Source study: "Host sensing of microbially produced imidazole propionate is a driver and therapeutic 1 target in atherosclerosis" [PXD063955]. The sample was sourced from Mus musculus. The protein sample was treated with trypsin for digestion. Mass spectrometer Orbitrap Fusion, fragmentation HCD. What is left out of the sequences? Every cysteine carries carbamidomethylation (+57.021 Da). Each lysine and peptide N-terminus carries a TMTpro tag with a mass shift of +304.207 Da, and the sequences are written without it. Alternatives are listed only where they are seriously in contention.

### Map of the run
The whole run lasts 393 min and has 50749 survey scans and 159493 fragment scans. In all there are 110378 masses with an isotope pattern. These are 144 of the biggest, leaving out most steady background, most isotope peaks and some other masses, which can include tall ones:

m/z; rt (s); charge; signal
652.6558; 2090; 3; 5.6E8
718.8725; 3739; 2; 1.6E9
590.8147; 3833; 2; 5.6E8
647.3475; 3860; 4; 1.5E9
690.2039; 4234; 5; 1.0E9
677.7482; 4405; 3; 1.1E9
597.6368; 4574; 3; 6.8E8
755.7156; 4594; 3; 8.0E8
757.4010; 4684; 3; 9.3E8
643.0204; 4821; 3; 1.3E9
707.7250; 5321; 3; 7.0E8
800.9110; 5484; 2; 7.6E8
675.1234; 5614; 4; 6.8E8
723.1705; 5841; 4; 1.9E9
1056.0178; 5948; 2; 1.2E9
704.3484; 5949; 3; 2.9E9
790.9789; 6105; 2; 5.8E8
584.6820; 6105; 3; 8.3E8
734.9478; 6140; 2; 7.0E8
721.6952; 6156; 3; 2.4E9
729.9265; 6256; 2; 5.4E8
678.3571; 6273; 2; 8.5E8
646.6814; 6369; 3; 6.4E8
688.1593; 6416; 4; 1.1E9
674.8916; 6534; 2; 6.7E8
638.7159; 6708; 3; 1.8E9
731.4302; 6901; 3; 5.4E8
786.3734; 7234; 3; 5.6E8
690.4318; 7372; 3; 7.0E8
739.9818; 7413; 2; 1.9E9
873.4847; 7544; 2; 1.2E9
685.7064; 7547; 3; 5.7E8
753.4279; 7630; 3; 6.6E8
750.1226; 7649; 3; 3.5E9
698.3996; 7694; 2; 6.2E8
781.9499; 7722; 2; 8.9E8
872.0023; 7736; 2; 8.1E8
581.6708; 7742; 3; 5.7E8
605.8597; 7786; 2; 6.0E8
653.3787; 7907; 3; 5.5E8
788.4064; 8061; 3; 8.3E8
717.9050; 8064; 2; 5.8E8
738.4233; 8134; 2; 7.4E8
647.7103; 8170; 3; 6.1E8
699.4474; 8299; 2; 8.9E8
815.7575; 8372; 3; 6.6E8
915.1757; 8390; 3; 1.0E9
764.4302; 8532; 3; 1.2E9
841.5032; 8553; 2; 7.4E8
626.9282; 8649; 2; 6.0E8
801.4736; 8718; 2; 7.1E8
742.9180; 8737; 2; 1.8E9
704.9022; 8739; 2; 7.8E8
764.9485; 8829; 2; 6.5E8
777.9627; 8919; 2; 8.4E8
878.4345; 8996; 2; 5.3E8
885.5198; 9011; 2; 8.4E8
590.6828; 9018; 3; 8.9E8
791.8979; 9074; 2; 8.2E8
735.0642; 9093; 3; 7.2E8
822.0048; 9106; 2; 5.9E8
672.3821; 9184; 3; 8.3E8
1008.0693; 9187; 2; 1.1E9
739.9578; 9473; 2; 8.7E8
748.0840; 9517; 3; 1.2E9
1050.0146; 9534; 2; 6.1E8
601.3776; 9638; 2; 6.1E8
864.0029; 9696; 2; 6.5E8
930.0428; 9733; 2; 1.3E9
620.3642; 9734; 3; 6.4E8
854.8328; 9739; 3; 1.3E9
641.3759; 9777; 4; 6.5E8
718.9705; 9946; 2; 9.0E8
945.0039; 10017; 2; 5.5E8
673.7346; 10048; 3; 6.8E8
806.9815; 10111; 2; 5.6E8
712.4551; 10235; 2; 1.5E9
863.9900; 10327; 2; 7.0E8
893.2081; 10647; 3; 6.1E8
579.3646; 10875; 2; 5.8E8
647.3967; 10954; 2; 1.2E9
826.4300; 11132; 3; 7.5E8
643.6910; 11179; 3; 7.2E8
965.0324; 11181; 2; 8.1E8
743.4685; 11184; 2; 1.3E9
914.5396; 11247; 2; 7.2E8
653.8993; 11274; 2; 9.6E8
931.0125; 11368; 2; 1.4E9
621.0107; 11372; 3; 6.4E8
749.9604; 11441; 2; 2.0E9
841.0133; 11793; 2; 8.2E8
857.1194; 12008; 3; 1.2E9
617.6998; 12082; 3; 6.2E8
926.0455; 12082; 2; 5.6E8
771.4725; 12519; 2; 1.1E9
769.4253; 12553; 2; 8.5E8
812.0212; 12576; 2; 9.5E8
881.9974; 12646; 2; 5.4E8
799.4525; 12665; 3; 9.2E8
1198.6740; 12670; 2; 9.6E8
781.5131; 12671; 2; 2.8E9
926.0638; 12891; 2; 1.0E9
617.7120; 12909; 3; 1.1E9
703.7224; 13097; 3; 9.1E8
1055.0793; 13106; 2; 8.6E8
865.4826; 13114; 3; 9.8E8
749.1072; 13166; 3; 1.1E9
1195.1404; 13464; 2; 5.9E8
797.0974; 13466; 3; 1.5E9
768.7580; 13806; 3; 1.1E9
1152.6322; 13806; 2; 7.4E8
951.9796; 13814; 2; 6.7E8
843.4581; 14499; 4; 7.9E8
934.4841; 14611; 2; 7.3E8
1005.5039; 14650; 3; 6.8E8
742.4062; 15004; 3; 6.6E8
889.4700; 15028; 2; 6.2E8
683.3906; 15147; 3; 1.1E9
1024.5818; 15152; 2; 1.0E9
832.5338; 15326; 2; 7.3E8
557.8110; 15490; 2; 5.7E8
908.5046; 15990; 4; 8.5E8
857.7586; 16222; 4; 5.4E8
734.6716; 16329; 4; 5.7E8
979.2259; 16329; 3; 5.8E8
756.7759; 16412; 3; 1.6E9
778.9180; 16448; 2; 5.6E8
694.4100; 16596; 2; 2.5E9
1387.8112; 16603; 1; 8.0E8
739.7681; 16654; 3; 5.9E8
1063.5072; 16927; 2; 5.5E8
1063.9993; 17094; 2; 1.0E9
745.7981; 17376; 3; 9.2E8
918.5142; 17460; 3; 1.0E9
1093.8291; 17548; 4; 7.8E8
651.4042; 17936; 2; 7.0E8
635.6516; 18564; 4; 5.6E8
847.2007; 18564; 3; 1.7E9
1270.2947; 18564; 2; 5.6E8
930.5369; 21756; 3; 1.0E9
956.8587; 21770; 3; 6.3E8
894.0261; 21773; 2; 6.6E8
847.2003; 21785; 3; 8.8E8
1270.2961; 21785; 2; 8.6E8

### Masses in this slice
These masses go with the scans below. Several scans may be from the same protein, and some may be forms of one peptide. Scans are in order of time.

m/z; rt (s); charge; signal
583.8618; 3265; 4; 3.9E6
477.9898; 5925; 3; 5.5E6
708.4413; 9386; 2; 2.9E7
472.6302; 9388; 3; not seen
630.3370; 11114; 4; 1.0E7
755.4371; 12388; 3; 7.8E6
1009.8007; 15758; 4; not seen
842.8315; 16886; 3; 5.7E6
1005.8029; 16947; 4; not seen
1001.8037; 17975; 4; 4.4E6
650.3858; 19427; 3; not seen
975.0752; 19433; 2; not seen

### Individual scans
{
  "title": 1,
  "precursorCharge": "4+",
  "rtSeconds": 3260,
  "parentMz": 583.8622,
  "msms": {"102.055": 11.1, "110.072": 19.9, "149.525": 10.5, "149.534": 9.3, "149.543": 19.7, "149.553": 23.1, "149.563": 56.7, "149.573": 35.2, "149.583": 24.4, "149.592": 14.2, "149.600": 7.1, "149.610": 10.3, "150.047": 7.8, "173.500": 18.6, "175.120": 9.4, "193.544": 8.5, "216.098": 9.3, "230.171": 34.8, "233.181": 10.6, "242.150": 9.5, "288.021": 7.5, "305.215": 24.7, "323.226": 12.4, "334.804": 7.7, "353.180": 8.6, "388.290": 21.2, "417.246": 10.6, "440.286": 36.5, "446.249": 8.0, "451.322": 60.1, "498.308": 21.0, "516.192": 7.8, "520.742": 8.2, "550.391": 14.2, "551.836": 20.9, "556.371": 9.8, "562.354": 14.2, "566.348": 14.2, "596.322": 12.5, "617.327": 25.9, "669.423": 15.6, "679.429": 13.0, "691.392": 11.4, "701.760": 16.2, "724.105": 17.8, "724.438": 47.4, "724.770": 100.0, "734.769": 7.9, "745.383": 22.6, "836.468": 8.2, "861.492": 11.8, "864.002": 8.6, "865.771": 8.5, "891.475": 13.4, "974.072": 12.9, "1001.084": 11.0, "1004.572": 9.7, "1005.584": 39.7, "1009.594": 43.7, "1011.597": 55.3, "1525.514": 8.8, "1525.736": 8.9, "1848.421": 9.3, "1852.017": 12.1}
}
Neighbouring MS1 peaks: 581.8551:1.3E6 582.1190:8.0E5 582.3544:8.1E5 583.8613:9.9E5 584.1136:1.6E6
Peptide call: EKEPEKLDK, probability 85%
From: Splicing factor 3B subunit 2 (Sf3b2, Q3UJB0)
Matched peaks: y1 +K (451.322); y2 +D (566.348); y3 +L (679.429); y4++ +K (556.371); y6++ +PE (669.423); b3++ +EKE (498.308); immonium E (102.055); tag ion (305.215)

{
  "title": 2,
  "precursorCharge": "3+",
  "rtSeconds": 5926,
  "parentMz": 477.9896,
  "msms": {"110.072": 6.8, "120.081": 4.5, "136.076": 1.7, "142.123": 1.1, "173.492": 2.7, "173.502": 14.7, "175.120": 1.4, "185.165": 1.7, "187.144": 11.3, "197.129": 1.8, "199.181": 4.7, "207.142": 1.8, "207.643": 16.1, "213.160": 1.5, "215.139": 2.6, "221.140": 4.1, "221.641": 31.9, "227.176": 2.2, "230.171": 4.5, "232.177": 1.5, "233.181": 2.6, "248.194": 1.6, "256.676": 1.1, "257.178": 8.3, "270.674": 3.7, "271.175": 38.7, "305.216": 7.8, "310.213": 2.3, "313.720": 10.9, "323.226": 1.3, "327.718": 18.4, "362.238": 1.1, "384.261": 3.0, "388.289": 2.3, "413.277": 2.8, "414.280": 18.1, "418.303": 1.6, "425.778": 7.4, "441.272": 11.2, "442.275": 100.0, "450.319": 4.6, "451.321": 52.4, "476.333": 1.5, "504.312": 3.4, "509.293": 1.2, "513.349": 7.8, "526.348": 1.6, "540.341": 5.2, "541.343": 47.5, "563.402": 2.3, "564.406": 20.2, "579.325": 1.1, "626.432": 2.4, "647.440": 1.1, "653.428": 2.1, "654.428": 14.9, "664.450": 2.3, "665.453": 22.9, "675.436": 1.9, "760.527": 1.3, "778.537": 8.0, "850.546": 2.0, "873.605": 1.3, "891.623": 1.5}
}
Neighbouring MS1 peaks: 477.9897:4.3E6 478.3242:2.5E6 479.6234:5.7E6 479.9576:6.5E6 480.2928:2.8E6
Peptide call: HVLLTIK, probability 50%; HVLLTLK, probability 50%
Leucine and isoleucine cannot be told apart here.
From: Neurofibromin (Nf1, Q04690) (or a close relative)
Matched peaks (top candidate): y1 +K (451.321); y2 +I (564.406); y3 +T (665.453); y4 +L (778.537); y5 +L (891.623); b1 +H (442.275); b1++ (221.641); b2 +V (541.343); b2++ (271.175); b3 +L (654.428); b3++ (327.718); b4++ +L (384.261); y3-H2O (647.440); y4-H2O (760.527); y5-H2O (873.605); b5-H2O (850.546); b5-H2O++ (425.778); a1 (414.280); a2 (513.349); a3 (626.432); internal VL-CO (185.165); internal LT-CO (187.144); internal LT-H2O (197.129); internal LL-CO (199.181); internal VL (213.160); internal LT (215.139); internal LL (227.176); immonium H (110.072); tag ion (305.216)

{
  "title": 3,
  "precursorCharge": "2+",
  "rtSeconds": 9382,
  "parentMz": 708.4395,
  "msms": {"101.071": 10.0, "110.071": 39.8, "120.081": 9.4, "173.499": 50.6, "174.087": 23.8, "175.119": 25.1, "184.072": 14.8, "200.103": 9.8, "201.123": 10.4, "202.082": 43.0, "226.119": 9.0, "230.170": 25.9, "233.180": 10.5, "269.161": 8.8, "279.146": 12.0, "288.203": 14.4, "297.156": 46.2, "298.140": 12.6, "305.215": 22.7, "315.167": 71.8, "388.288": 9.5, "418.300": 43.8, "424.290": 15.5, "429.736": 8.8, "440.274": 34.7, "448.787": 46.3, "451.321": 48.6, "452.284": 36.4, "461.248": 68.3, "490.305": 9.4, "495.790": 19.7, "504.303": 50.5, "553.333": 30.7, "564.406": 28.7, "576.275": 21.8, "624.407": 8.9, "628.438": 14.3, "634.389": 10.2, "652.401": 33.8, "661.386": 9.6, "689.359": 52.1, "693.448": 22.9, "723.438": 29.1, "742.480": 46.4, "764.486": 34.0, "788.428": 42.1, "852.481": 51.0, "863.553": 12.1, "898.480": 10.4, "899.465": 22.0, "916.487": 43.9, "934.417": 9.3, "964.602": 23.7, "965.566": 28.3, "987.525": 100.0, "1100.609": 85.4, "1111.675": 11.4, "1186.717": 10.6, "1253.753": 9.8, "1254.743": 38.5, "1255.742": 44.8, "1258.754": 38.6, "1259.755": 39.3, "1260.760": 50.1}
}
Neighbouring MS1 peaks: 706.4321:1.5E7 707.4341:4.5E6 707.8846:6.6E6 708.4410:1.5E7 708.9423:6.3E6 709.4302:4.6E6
Peptide call: FTVAELK, probability 99%
From: Splicing factor 3B subunit 2 (Sf3b2, Q3UJB0)
Matched peaks: y1 +K (451.321); y2 +L (564.406); y3 +E (693.448); y4 +A (764.486); y5 +V (863.553); y6 +T (964.602); b1 +F (452.284); b2 +T (553.333); b3 +V (652.401); b4 +A (723.438); b5 +E (852.481); b6 +L (965.566); b3-H2O (634.389); a1 (424.290); a3 (624.407); immonium F (120.081); tag ion (305.215)

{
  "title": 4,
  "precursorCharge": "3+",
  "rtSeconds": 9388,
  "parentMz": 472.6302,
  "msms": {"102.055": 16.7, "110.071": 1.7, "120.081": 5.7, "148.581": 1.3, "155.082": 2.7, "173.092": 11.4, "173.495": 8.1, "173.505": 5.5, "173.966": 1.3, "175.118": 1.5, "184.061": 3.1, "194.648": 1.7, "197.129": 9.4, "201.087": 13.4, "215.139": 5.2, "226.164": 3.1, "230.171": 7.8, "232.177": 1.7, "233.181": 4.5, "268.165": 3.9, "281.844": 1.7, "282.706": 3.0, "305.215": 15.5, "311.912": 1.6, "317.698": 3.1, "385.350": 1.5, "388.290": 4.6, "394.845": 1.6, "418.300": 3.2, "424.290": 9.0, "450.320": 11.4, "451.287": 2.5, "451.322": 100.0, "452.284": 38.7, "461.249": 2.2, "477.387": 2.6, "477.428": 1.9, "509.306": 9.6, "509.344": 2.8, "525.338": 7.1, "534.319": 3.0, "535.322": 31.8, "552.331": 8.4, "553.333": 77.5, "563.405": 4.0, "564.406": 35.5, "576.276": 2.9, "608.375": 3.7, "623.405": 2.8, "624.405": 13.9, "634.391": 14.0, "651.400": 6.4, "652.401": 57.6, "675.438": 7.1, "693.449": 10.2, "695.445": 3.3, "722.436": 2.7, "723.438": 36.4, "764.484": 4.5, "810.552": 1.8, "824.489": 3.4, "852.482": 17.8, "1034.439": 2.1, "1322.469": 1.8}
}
The same neutral mass as scan 3, in a different charge state and at about the same time. Shared peaks include scan 3's b2, b3, b4, b5, y1, y2, y3 and y4.
Peptide call: FTVAELK, probability 99%
From: Splicing factor 3B subunit 2 (Sf3b2, Q3UJB0)
Matched peaks: y1 +K (451.322); y1++ (226.164); y2 +L (564.406); y2++ (282.706); y3 +E (693.449); y4 +A (764.484); b1 +F (452.284); b2 +T (553.333); b3 +V (652.401); b4 +A (723.438); b5 +E (852.482); y3-H2O (675.438); b2-H2O (535.322); b3-H2O (634.391); a1 (424.290); a2 (525.338); a3 (624.405); a4 (695.445); a5 (824.489); internal AE-CO (173.092); internal AE (201.087); immonium E (102.055); immonium F (120.081); tag ion (305.215)

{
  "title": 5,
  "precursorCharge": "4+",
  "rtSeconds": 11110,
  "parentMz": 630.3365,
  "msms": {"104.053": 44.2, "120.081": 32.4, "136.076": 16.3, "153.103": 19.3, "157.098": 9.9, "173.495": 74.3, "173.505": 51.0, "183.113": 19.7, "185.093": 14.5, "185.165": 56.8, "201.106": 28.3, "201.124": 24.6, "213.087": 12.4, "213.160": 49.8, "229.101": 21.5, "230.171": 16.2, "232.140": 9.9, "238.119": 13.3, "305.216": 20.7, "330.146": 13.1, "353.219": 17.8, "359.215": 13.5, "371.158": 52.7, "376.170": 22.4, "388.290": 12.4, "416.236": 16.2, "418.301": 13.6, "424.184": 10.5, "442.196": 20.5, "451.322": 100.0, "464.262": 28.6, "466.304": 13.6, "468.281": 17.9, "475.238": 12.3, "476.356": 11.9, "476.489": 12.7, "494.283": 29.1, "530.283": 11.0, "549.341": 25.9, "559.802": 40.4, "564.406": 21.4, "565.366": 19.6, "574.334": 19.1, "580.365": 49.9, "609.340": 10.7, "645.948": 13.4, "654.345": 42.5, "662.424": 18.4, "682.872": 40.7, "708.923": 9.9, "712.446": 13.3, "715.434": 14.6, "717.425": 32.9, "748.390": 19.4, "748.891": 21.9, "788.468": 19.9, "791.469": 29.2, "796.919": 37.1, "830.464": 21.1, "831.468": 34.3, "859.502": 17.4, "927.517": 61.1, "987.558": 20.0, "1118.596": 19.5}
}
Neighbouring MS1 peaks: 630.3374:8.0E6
Peptide call: FM(ox)DRLLSLMVCNHEK picked at isotope +1, probability 15%; FMDRLLSLM(ox)VCNHEK picked at isotope +1, probability 10%
Same sequence; the site is what is uncertain.
From: Neurofibromin (Nf1, Q04690), if the peptide is right
Matched peaks (top candidate): y1 +K (451.322); y2 +E (580.365); y3 +H (717.425); y3++ (359.215); y4 +N (831.468); y4++ (416.236); immonium M (104.053); immonium F (120.081); tag ion (305.216)

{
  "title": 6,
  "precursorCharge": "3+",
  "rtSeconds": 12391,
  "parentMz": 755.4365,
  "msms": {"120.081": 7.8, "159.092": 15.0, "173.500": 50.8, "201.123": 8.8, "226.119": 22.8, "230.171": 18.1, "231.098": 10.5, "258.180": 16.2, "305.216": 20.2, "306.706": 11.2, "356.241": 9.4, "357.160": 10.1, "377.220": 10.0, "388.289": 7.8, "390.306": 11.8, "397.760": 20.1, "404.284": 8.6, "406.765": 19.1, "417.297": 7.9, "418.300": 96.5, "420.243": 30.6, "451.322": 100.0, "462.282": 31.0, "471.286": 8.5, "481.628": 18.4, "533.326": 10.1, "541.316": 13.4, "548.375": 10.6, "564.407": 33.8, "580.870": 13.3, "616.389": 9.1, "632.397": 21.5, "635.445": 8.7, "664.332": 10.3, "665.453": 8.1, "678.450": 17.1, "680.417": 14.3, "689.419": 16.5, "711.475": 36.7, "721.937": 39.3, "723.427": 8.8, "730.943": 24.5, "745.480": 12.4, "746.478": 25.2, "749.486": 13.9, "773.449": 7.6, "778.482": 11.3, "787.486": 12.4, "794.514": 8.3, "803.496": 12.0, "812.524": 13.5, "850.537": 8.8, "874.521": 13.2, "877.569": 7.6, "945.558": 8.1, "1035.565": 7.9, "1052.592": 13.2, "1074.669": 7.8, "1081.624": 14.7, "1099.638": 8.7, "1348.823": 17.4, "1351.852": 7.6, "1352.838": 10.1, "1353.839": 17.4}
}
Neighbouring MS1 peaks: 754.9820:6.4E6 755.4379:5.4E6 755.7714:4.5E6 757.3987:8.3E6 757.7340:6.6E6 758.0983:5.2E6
Peptide call: IPPVTEASLSDTANLK, probability 99%
From: Sentrin-specific protease 7 (Senp7, Q8BUH8)
Matched peaks: y1 +K (451.322); y2 +L (564.407); y3 +N (678.450); y4 +A (749.486); y5 +T (850.537); y7 +SD (1052.592); b1 +I (418.300); b4 +PPV (711.475); b5 +T (812.524); b8 +EAS (1099.638); y7-NH3 (1035.565); b5-H2O (794.514); b8-H2O (1081.624); a1 (390.306); tag ion (305.216)
Likely co-fragmented peptide: DLVIEALK [z=2] - b2 (533.326); b3 (632.397); y3 (635.445); b4 (745.480); b5 (874.521); y5 (877.569); b6 (945.558)

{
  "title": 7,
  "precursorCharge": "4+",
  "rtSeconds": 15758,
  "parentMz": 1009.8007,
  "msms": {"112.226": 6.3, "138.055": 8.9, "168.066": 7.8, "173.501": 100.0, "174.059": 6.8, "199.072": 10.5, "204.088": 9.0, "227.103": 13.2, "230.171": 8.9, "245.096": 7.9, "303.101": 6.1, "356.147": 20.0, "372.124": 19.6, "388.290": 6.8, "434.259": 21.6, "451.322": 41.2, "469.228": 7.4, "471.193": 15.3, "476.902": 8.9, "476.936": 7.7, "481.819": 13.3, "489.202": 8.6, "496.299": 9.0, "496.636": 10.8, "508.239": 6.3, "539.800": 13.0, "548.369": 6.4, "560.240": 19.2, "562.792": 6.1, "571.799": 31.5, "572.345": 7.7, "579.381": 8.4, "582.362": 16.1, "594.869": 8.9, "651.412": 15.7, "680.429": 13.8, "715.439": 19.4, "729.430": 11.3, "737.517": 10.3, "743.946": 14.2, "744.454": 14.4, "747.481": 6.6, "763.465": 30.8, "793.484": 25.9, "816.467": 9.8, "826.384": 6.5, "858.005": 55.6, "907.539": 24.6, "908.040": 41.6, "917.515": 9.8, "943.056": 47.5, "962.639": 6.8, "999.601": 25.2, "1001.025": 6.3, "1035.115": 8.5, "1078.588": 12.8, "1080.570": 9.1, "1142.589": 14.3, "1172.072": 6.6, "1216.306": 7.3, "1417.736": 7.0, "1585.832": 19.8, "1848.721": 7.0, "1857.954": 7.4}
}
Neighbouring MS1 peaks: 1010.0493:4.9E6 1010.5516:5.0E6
Peptide call: KGPAPELQGVEVALAPEELELDPM(ox)AM(ox)TQK, probability 99%
From: Splicing factor 3B subunit 2 (Sf3b2, Q3UJB0)
Matched peaks: y1 +K (451.322); y2 +Q (579.381); y3 +T (680.429); y7 (1142.589); y7++ (571.799); b1 +K (737.517); b4 +GPA (962.639); b4++ (481.819); b6++ +PE (594.869); b7++ +L (651.412); b8++ +Q (715.439); b9++ +G (743.946); b10++ +V (793.484); b11++ +E (858.005); b12++ +V (907.539); b13++ +A (943.056); b14++ +L (999.601); b15++ +A (1035.115); y4-CH4SO (763.465); y7-CH4SO (1078.588); y7-CH4SO++ (539.800); y7-H2O++ (562.792); internal PEE (356.147); internal PEEL (469.228); b9++ M+1 (744.454); b12++ M+1 (908.040)

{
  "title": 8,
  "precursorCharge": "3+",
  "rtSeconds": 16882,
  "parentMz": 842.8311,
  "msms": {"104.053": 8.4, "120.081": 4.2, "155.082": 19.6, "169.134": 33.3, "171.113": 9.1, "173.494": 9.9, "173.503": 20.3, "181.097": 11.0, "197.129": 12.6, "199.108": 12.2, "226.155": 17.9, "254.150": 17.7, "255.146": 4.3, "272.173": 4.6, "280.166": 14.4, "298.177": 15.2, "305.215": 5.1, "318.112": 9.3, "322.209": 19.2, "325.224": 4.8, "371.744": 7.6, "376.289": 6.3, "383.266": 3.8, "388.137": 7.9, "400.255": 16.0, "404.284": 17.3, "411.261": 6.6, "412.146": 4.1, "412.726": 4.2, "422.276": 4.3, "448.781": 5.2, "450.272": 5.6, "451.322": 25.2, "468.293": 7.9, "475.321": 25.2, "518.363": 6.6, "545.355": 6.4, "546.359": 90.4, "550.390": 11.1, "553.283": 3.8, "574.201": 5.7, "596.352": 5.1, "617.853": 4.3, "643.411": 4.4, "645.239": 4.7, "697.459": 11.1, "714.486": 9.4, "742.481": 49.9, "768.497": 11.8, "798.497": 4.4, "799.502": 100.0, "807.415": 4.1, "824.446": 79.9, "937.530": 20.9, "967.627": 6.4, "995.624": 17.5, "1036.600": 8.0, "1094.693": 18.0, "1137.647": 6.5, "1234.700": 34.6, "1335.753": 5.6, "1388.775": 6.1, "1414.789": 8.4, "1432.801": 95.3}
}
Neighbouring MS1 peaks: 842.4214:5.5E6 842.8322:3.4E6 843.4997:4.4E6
Peptide call: VAAPVGPVVPTPTVLPMGAPVPR, probability 99%
From: Splicing factor 3B subunit 2 (Sf3b2, Q3UJB0)
Matched peaks: y2 +PR (272.173); y4 +PV (468.293); y6 +GA (596.352); y8 +PM (824.446); y8++ (412.726); y9 +L (937.530); y10 +V (1036.600); y11 +T (1137.647); y12 +P (1234.700); y12++ (617.853); y13 +T (1335.753); y14 +P (1432.801); b1 +V (404.284); b2 +A (475.321); b3 +A (546.359); b4 +P (643.411); b5 +V (742.481); b6 +G (799.502); b8 +PV (995.624); b9 +V (1094.693); y2-NH3 (255.146); y8-NH3 (807.415); y14-H2O (1414.789); a1 (376.289); a3 (518.363); a5 (714.486); a8 (967.627); internal GP (155.082); internal PV-CO (169.134); internal PT-CO (171.113); internal PT-H2O (181.097); internal PV (197.129); internal PT (199.108); internal PVG (254.150); internal VPT-H2O (280.166); internal VPT (298.177); internal PTVL (411.261); internal PVGPV (450.272); internal PMGAPV (553.283); immonium M (104.053); tag ion (305.215)

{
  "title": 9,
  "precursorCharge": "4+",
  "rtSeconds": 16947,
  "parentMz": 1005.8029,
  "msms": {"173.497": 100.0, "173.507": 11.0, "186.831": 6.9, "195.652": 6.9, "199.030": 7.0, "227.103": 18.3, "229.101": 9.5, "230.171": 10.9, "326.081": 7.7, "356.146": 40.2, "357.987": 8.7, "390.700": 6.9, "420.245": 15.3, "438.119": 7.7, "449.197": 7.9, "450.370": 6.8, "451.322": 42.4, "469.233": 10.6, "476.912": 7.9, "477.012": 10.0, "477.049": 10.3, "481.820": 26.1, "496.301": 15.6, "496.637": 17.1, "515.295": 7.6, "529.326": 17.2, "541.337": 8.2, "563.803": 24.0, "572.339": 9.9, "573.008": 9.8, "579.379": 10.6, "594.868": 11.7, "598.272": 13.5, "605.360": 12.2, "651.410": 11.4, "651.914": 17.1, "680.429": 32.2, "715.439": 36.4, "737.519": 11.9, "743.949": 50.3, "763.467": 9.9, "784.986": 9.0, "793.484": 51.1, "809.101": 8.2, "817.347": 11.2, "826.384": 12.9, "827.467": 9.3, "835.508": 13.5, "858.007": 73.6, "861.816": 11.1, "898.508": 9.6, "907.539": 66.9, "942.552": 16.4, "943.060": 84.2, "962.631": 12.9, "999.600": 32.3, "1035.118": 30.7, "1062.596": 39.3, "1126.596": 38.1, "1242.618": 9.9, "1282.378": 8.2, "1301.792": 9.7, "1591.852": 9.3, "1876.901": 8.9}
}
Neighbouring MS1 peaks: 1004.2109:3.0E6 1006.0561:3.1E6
Compared with scan 7, the neutral mass is about 15.99 Da lighter. The peaks in common include scan 7's b11++, b12++, b13++, b14++, b15++, y1, y2 and y3. Shifted by that mass, divided by the ion's charge: scan 7's y7 to 1126.596, y7++ to 563.803.
Peptide call: KGPAPELQGVEVALAPEELELDPMAM(ox)TQK, probability 98%
From: Splicing factor 3B subunit 2 (Sf3b2, Q3UJB0)
Matched peaks: y1 +K (451.322); y2 +Q (579.379); y3 +T (680.429); y4 +M(ox) (827.467); y5 +A (898.508); y7 +PM (1126.596); y7++ (563.803); b1 +K (737.519); b4 +GPA (962.631); b4++ (481.820); b6++ +PE (594.868); b7++ +L (651.410); b8++ +Q (715.439); b9++ +G (743.949); b10++ +V (793.484); b11++ +E (858.007); b12++ +V (907.539); b13++ +A (943.060); b14++ +L (999.600); b15++ +A (1035.118); y4-CH4SO (763.467); y7-CH4SO (1062.596); internal PE (227.103); internal PM (229.101); internal PEE (356.146); internal PEEL (469.233); internal PEELE (598.272); b7++ M+1 (651.914)

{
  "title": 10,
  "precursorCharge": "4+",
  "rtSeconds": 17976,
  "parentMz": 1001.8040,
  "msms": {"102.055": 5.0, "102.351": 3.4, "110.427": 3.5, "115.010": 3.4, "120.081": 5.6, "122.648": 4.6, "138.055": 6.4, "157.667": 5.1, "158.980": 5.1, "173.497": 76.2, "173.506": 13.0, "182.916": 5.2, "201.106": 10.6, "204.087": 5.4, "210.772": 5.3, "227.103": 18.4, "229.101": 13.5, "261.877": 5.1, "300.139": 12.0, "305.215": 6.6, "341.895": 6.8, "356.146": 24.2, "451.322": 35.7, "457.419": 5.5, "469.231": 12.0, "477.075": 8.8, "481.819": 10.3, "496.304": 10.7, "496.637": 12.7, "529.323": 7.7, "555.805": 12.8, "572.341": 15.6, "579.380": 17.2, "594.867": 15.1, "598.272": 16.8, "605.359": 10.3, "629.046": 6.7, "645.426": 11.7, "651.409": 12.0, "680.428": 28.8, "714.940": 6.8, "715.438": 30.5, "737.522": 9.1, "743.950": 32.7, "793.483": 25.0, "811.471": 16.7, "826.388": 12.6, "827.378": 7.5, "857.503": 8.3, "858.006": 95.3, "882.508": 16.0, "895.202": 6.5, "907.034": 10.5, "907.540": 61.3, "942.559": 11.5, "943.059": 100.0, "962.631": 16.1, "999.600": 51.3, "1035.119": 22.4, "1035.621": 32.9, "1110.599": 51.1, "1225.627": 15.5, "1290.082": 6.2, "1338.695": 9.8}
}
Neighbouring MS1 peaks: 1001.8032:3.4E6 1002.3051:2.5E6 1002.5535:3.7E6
Against scan 9, this peptide measures about 16.00 Da lighter. The peaks in common include that scan's b11++, b12++, b13++, b14++, b15++, y1, y2 and y3. Moved by the same mass, divided by the ion's charge: scan 9's y4 to 811.471, y5 to 882.508, y7 to 1110.599, y7++ to 555.805.
Peptide call: KGPAPELQGVEVALAPEELELDPMAMTQK, probability 99%
From: Splicing factor 3B subunit 2 (Sf3b2, Q3UJB0)
Matched peaks: y1 +K (451.322); y2 +Q (579.380); y3 +T (680.428); y4 +M (811.471); y5 +A (882.508); y7 +PM (1110.599); y7++ (555.805); y8 +D (1225.627); b1 +K (737.522); b4 +GPA (962.631); b4++ (481.819); b6++ +PE (594.867); b7++ +L (651.409); b8++ +Q (715.438); b9++ +G (743.950); b10++ +V (793.483); b11++ +E (858.006); b12++ +V (907.540); b13++ +A (943.059); b14++ +L (999.600); b15++ +A (1035.119); internal PM-CO (201.106); internal PE (227.103); internal PM (229.101); internal PMA (300.139); internal PEE (356.146); internal PEEL (469.231); internal PEELE (598.272); immonium E (102.055); tag ion (305.215); b15++ M+1 (1035.621)

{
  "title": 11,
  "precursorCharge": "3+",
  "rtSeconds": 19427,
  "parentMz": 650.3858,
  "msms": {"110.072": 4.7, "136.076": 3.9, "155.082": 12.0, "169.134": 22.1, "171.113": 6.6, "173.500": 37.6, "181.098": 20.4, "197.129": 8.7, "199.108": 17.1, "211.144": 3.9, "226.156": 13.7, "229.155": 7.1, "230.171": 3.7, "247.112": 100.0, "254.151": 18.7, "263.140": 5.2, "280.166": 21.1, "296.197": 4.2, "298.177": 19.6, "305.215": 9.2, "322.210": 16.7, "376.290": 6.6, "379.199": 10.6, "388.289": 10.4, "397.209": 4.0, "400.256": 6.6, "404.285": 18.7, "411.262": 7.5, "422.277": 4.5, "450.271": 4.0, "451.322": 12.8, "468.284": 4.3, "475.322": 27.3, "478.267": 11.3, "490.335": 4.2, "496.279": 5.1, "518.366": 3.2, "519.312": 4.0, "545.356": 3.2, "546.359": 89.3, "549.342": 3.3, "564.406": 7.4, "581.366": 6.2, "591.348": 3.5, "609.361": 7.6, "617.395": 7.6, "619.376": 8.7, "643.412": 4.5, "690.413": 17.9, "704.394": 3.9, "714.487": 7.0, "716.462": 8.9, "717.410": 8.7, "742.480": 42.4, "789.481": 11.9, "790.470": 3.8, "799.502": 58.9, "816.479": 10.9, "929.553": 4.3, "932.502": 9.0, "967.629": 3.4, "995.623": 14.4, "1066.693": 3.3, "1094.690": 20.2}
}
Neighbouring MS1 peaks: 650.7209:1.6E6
Compared with scan 8, the neutral mass is about 577.34 Da lighter. The peaks in common include that scan's b1, b2, b3, b4, b5, b6, b8 and b9. Moved by the same mass: that scan's y8 to 247.112 (y2 here).
Peptide call: VAAPVGPVVPTPTVLPM, probability 99%
From: Splicing factor 3B subunit 2 (Sf3b2, Q3UJB0)
Matched peaks: y2 +PM (247.112); b1 +V (404.285); b2 +A (475.322); b3 +A (546.359); b4 +P (643.412); b5 +V (742.480); b6 +G (799.502); b8 +PV (995.623); b9 +V (1094.690); a1 (376.290); a3 (518.366); a5 (714.487); a8 (967.629); a9 (1066.693); internal GP (155.082); internal PV-CO (169.134); internal PT-CO (171.113); internal PT-H2O (181.098); internal PV (197.129); internal PT (199.108); internal LP (211.144); internal PVG (254.151); internal VPT-H2O (280.166); internal PVV (296.197); internal VPT (298.177); internal PTPT (397.209); internal PTVL (411.262); internal PVGPV (450.271); internal PTPTV (496.279); internal PVGPVV (549.342); internal PVVPTP (591.348); internal PTPTVL (609.361); tag ion (305.215)

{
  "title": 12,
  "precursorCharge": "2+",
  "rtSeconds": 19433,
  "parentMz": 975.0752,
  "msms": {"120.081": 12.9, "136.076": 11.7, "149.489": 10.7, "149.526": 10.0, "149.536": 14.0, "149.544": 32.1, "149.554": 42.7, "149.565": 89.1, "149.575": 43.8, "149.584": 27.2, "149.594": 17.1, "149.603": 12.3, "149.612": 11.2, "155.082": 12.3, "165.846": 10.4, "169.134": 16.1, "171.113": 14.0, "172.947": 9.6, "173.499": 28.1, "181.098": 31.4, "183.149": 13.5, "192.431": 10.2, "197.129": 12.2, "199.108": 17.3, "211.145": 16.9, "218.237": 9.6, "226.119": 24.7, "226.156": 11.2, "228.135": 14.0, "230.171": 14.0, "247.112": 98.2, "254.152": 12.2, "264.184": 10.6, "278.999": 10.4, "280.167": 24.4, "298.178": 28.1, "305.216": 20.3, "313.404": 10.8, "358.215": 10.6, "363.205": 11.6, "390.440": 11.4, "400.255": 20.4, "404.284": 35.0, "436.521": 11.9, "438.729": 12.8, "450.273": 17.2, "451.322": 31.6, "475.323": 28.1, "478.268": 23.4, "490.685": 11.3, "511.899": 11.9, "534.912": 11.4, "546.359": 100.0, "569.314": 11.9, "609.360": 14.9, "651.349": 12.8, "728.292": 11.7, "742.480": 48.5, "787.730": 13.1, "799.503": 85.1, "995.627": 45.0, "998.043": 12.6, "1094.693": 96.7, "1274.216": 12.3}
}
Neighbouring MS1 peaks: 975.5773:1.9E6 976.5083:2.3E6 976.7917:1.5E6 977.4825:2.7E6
Same neutral mass as scan 11, in a different charge state and at about the same time. The peaks in common include that scan's b1, b2, b3, b5, b6, b8, b9 and y2.
Peptide call: VAAPVGPVVPTPTVLPM, probability 99%
From: Splicing factor 3B subunit 2 (Sf3b2, Q3UJB0)
Matched peaks: y2 +PM (247.112); b1 +V (404.284); b2 +A (475.323); b3 +A (546.359); b5 +PV (742.480); b6 +G (799.503); b8 +PV (995.627); b9 +V (1094.693); internal PVG (254.152); internal VPT-H2O (280.167); internal VPT (298.178); internal PVGPV (450.273); internal PTPTVL (609.360); tag ion (305.216)

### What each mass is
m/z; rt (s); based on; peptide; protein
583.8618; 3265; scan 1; EKEPEKLDK; Sf3b2
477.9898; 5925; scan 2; HVLLTIK (I or L uncertain); Nf1 (or a close relative)
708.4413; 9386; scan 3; FTVAELK; Sf3b2
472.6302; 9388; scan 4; FTVAELK; Sf3b2
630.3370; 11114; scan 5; FM(ox)DRLLSLMVCNHEK picked at isotope +1 (only a guess); Nf1, if the peptide is right
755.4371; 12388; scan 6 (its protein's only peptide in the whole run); IPPVTEASLSDTANLK; Senp7 (rests on one peptide)
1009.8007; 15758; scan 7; KGPAPELQGVEVALAPEELELDPM(ox)AM(ox)TQK; Sf3b2
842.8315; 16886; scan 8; VAAPVGPVVPTPTVLPMGAPVPR; Sf3b2
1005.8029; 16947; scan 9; KGPAPELQGVEVALAPEELELDPMAM(ox)TQK; Sf3b2
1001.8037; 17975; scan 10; KGPAPELQGVEVALAPEELELDPMAMTQK; Sf3b2
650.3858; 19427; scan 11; VAAPVGPVVPTPTVLPM; Sf3b2
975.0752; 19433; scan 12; VAAPVGPVVPTPTVLPM; Sf3b2

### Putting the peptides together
- Scans 1, 3, 4, 7, 8, 9, 10, 11 and 12: 5 peptides of Splicing factor 3B subunit 2 (Sf3b2, Q3UJB0). These scans cover residues 206-228, 387-395, 443-449 and 798-826 of its 878 residues.